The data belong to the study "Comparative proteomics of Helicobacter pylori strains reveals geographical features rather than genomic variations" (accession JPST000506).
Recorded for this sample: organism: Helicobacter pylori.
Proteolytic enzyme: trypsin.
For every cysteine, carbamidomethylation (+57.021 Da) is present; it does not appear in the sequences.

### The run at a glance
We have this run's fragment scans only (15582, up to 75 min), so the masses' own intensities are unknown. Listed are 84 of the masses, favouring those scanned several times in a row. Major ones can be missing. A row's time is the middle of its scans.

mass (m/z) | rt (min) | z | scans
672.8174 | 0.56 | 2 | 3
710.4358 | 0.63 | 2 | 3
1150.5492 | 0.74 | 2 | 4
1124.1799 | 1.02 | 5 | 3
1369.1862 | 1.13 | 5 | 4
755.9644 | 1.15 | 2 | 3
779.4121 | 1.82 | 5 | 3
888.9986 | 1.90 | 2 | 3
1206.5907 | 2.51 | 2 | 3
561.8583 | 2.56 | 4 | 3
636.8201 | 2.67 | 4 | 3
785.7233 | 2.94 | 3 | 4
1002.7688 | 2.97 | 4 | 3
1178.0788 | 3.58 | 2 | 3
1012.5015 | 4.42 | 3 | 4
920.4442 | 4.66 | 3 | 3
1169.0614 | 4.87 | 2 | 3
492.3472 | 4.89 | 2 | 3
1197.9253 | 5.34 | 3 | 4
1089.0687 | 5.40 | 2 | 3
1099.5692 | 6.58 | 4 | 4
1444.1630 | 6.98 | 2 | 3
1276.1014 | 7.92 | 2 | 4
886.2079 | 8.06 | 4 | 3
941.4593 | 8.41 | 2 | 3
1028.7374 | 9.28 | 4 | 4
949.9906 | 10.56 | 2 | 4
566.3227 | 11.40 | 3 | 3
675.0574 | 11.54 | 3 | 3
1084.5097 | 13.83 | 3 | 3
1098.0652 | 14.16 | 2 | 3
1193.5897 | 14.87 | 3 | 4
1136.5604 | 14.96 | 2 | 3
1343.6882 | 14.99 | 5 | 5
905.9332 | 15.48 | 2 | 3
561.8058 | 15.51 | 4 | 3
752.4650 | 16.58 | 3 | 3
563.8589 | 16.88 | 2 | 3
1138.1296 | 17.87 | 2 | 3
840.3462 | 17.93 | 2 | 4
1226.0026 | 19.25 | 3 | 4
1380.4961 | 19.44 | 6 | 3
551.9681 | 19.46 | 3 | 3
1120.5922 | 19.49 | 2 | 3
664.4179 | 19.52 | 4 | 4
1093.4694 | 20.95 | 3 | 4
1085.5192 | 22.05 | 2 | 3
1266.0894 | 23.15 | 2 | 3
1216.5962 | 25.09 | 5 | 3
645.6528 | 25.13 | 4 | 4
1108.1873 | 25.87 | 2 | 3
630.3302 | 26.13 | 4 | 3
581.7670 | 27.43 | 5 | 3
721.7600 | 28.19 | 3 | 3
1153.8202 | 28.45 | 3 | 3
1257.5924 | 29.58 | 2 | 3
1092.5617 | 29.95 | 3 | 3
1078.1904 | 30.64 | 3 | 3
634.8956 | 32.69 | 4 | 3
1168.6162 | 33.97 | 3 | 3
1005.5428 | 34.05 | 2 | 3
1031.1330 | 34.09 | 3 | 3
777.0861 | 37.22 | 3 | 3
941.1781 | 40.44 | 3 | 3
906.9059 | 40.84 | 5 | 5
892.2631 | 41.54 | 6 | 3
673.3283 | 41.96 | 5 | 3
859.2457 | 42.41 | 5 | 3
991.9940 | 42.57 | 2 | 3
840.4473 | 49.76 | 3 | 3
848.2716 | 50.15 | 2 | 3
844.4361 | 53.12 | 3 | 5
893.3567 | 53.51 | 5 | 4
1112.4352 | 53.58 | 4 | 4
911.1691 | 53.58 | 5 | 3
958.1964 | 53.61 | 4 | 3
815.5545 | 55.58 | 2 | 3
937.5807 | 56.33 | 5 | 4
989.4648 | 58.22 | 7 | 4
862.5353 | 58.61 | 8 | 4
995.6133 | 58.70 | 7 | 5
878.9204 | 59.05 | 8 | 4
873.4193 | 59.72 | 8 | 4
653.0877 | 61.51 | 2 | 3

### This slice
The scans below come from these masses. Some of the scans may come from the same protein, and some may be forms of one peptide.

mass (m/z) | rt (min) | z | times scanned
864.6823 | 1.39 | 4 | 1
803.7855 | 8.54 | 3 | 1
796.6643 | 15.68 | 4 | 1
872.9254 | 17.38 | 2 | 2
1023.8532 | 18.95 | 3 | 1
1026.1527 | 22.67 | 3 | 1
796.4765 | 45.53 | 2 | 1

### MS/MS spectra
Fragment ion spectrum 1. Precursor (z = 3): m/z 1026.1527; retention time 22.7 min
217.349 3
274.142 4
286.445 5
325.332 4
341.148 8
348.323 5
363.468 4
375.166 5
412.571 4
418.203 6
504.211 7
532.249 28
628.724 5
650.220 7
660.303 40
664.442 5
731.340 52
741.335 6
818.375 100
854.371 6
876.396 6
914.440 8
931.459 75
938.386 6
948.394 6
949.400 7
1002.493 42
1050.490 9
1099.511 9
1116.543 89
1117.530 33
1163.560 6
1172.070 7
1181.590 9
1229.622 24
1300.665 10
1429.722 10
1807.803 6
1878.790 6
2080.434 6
What each peak is:
b4-H2O+ 341.15
y3+ 418.20
b5-H2O+ 504.21
y4+ 532.25
y5+ 660.30
y6+ 731.34
y7+ 818.38
b8+ 854.37
y8-NH3+ 914.44
y8+ 931.46
b9-NH3+ 938.39
y9+ 1002.49
b10-H2O+ 1050.49
y10-NH3+ 1099.51
y10+ 1116.54
b11-H2O+ 1163.56
b11+ 1181.59
y11+ 1229.62
y12+ 1300.67
y13+ 1429.72
Top candidate: AESAYAFNTLIASCM[Oxidation]EALNALSAQNNER selected as M+1
Match probability: 90%
From: a variant or close relative of Leucine--tRNA ligase (leuS, Q9ZJ63)

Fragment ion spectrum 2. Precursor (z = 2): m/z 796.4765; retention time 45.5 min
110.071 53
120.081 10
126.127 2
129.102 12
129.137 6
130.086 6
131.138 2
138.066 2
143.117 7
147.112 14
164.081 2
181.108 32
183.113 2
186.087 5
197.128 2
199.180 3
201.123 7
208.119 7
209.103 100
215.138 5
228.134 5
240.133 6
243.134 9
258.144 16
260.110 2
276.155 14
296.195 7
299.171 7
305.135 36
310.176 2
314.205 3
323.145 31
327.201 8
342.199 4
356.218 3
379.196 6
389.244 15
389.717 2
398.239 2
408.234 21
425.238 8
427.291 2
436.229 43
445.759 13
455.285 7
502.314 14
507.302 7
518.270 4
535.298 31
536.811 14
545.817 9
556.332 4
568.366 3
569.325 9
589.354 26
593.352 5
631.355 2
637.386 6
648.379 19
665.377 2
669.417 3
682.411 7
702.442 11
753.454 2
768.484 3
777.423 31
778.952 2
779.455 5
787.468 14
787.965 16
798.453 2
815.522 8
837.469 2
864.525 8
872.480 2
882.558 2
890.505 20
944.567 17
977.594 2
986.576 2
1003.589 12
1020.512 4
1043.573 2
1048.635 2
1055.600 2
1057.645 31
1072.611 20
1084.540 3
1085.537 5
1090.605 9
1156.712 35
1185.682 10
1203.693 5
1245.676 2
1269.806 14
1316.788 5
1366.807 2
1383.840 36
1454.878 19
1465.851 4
What each peak is:
H immonium 110.07
y1-H2O+ 129.10
y1-NH3+ 130.09
y1+ 147.11
a2+ 181.11
internal IS-H2O 183.11
internal AN 186.09
internal IS 201.12
b2+ 209.10
internal IE-CO 215.14
internal NI 228.13
internal IE 243.13
y2-H2O+ 258.14
y2+ 276.16
internal IIS-H2O 296.20
internal ANI 299.17
b3-H2O+ 305.14
internal IIS 314.21
b3+ 323.15
internal NIV 327.20
internal VIE 342.20
internal IEI 356.22
y3+ 389.24
internal ANIV 398.24
a4+ 408.23
internal IISL 427.29
b4+ 436.23
b8++ 445.76
internal IVIE 455.29
a5+ 507.30
b5-NH3+ 518.27
b5+ 535.30
b10-H2O++ 536.81
b10++ 545.82
y5+ 589.35
b11-H2O++ 593.35
b6-NH3+ 631.36
b6+ 648.38
y6+ 702.44
b7+ 777.42
precursor-H2O++ 787.47
precursor-NH3++ 787.97
y7+ 815.52
b8+ 890.51
y8+ 944.57
b9-NH3+ 986.58
b9+ 1003.59
y9+ 1057.65
b10-H2O+ 1072.61
y10+ 1156.71
b11-H2O+ 1185.68
b11+ 1203.69
y11+ 1269.81
b12+ 1316.79
y12-NH3+ 1366.81
y12+ 1383.84
y13+ 1454.88
Top candidate: HANIVIEIISLLEK
Match probability: 99%
From: Fructose-1,6-bisphosphatase class 1 (fbp, O25936)

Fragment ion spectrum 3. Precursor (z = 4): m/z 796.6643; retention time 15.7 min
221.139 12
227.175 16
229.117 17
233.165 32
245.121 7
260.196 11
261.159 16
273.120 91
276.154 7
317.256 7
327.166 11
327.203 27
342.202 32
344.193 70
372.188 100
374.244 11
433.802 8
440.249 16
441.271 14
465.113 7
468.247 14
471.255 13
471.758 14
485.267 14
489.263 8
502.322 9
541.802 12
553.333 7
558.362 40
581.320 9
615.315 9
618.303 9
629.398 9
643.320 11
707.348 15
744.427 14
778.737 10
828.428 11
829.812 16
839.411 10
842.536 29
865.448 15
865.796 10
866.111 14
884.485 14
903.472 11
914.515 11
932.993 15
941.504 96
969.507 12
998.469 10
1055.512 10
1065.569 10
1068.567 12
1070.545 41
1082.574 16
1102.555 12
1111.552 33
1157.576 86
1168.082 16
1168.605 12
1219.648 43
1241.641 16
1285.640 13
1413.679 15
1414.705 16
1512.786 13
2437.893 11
What each peak is:
y2+ 260.20
b3+ 327.20
y3+ 374.24
y4-NH3+ 471.26
b9+ 884.49
b11-NH3+ 1065.57
b11+ 1082.57
Top candidate: NIVISGVSNTPGAITSTNYPTQYAVFNNIK
Match probability: 30%
From: Outer membrane protein (F7209_00020, A0ABD6HHP2), if the peptide is right

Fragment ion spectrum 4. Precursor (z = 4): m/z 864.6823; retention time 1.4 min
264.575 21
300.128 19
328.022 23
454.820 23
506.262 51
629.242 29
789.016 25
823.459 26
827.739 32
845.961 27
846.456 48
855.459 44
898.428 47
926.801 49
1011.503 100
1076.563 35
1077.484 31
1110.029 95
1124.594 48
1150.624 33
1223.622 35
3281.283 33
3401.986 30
What each peak is:
b8++ 506.26
b7+ 898.43
b8+ 1011.50
y18++ 1110.03
b9+ 1124.59
Top candidate: LKEDPEWILIADDECLEKLDQVDWLELK
Match probability: 40%
Other contenders: LKEDPEWLLIADDECLEKLDQVDWLELK (20%)
Leucine and isoleucine cannot be told apart here.
From: Poly E-rich protein (HGK51_01640, A0ABD7CB17), if the peptide is right

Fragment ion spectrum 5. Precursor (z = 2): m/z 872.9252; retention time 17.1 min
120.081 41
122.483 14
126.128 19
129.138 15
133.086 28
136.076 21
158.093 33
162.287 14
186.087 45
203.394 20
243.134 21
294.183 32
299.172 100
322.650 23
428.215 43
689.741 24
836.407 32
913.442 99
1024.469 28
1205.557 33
What each peak is:
F immonium 120.08
Y immonium 136.08
a2+ 158.09
b2+ 186.09
internal LE 243.13
y2+ 294.18
b3+ 299.17
b4+ 428.22
y7+ 913.44
y8-NH3+ 1024.47
Top candidate: NALELYQDFIEDFK
Match probability: 85%
From: Molybdopterin synthase catalytic subunit (BB432_05570, A0AAX0RJZ1)

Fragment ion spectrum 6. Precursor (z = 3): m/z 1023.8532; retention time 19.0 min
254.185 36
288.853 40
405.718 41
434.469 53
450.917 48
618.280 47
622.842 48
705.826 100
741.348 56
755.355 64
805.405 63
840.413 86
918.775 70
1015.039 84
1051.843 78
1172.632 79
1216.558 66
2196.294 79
What each peak is:
b12++ 705.83
b13++ 755.36
b15++ 840.41
y11+ 1172.63
b10+ 1216.56
Top candidate: AVYDRN[Deamidated]GYLYHGVVAAFAESLRENGIAL
Match probability: 50%
From: Large ribosomal subunit protein uL18 (rplR, P56043), if the peptide is right

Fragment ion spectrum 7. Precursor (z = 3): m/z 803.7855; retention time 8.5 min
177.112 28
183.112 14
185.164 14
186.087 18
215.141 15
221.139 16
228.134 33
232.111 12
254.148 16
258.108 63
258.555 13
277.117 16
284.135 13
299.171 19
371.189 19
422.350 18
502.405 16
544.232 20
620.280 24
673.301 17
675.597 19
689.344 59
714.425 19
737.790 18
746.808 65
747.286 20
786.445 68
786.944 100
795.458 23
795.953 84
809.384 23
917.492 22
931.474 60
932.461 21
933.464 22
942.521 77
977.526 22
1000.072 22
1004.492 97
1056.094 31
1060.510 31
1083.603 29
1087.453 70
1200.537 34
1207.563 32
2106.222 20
What each peak is:
b2+ 228.13
b3+ 299.17
y13++ 714.43
y17++ 942.52
y19++ 1056.09
Top candidate: INANLNNDLGNLLNRLLGMAKK
Match probability: 60%
From: Methionine--tRNA ligase (metG, P56127), if the peptide is right

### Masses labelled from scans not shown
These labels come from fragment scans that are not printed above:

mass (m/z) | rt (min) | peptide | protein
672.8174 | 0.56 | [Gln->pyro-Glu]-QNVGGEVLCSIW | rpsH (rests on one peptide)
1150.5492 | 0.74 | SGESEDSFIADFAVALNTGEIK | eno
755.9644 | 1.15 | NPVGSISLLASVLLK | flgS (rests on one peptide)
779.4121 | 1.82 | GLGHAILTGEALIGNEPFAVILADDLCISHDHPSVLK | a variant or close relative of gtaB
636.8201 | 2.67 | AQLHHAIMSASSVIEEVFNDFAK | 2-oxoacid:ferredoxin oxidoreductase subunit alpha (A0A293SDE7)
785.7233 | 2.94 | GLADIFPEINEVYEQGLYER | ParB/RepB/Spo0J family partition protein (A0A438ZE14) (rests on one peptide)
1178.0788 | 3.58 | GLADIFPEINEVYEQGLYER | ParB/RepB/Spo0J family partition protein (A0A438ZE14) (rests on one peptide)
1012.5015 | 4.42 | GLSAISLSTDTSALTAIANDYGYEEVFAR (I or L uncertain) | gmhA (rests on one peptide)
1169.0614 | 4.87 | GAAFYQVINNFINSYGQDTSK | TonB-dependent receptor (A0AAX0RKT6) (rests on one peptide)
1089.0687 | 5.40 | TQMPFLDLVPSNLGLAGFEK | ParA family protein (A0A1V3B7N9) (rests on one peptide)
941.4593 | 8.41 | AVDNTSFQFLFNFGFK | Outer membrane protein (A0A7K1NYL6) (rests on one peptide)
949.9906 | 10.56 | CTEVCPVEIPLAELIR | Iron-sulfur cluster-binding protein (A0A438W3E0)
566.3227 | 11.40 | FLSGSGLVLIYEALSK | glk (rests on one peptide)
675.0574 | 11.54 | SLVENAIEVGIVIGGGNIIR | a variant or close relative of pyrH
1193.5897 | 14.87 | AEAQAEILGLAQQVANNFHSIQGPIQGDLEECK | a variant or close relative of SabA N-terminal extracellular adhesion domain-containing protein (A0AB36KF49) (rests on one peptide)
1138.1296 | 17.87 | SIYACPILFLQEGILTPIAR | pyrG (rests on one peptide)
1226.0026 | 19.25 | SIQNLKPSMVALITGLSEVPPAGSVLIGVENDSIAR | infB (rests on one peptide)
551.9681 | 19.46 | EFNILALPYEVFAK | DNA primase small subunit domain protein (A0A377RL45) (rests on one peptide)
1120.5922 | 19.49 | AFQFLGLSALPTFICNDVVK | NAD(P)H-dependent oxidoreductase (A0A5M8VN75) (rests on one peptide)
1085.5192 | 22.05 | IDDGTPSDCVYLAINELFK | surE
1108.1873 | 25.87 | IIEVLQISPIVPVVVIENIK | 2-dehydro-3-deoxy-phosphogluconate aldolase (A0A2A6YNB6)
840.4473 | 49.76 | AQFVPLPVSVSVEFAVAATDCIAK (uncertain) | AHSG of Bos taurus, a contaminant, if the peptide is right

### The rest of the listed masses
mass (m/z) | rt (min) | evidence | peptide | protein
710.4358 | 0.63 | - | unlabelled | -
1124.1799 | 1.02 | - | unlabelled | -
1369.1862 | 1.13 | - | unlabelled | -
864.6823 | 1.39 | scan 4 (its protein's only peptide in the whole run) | LKEDPEWILIADDECLEKLDQVDWLELK (only a guess) | Poly E-rich protein (A0ABD7CB17), if the peptide is right (rests on one peptide)
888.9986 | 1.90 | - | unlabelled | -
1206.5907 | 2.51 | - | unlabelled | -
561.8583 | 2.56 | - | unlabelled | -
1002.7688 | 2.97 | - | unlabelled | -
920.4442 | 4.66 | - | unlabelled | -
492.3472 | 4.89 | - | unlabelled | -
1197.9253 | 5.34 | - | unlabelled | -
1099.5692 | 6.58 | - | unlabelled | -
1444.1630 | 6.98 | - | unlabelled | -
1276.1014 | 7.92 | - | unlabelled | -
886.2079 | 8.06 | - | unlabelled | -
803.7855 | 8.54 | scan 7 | INANLNNDLGNLLNRLLGMAKK (uncertain) | metG, if the peptide is right
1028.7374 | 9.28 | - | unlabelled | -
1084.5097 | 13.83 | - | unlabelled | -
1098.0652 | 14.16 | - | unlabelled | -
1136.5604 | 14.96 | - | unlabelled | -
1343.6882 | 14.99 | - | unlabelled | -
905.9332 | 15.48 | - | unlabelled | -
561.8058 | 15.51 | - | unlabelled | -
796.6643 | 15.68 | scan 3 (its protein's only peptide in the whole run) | NIVISGVSNTPGAITSTNYPTQYAVFNNIK (only a guess) | Outer membrane protein (A0ABD6HHP2), if the peptide is right (rests on one peptide)
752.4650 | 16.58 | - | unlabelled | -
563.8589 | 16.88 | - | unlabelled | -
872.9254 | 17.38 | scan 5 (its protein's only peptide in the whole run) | NALELYQDFIEDFK | Molybdopterin synthase catalytic subunit (A0AAX0RJZ1) (rests on one peptide)
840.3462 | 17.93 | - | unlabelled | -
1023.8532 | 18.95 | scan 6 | AVYDRN[Deamidated]GYLYHGVVAAFAESLRENGIAL (uncertain) | rplR, if the peptide is right
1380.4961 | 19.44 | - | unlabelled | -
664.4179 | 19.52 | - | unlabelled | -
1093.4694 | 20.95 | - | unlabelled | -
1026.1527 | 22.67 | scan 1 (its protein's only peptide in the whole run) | AESAYAFNTLIASCM[Oxidation]EALNALSAQNNER selected as M+1 | a variant or close relative of leuS (rests on one peptide)
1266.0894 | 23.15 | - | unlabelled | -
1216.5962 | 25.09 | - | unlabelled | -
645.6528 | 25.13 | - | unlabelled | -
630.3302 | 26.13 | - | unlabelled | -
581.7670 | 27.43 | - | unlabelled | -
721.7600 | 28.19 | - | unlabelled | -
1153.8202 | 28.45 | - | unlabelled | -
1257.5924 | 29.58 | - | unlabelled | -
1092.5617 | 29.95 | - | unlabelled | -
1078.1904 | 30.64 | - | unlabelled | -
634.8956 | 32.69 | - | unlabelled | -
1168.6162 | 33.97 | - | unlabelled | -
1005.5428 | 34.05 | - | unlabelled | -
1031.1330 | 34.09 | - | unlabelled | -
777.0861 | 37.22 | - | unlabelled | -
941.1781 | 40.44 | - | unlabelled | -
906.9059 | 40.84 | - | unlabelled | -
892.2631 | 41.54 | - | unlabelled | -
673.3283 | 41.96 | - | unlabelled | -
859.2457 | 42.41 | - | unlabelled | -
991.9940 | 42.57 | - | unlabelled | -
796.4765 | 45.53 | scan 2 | HANIVIEIISLLEK | fbp
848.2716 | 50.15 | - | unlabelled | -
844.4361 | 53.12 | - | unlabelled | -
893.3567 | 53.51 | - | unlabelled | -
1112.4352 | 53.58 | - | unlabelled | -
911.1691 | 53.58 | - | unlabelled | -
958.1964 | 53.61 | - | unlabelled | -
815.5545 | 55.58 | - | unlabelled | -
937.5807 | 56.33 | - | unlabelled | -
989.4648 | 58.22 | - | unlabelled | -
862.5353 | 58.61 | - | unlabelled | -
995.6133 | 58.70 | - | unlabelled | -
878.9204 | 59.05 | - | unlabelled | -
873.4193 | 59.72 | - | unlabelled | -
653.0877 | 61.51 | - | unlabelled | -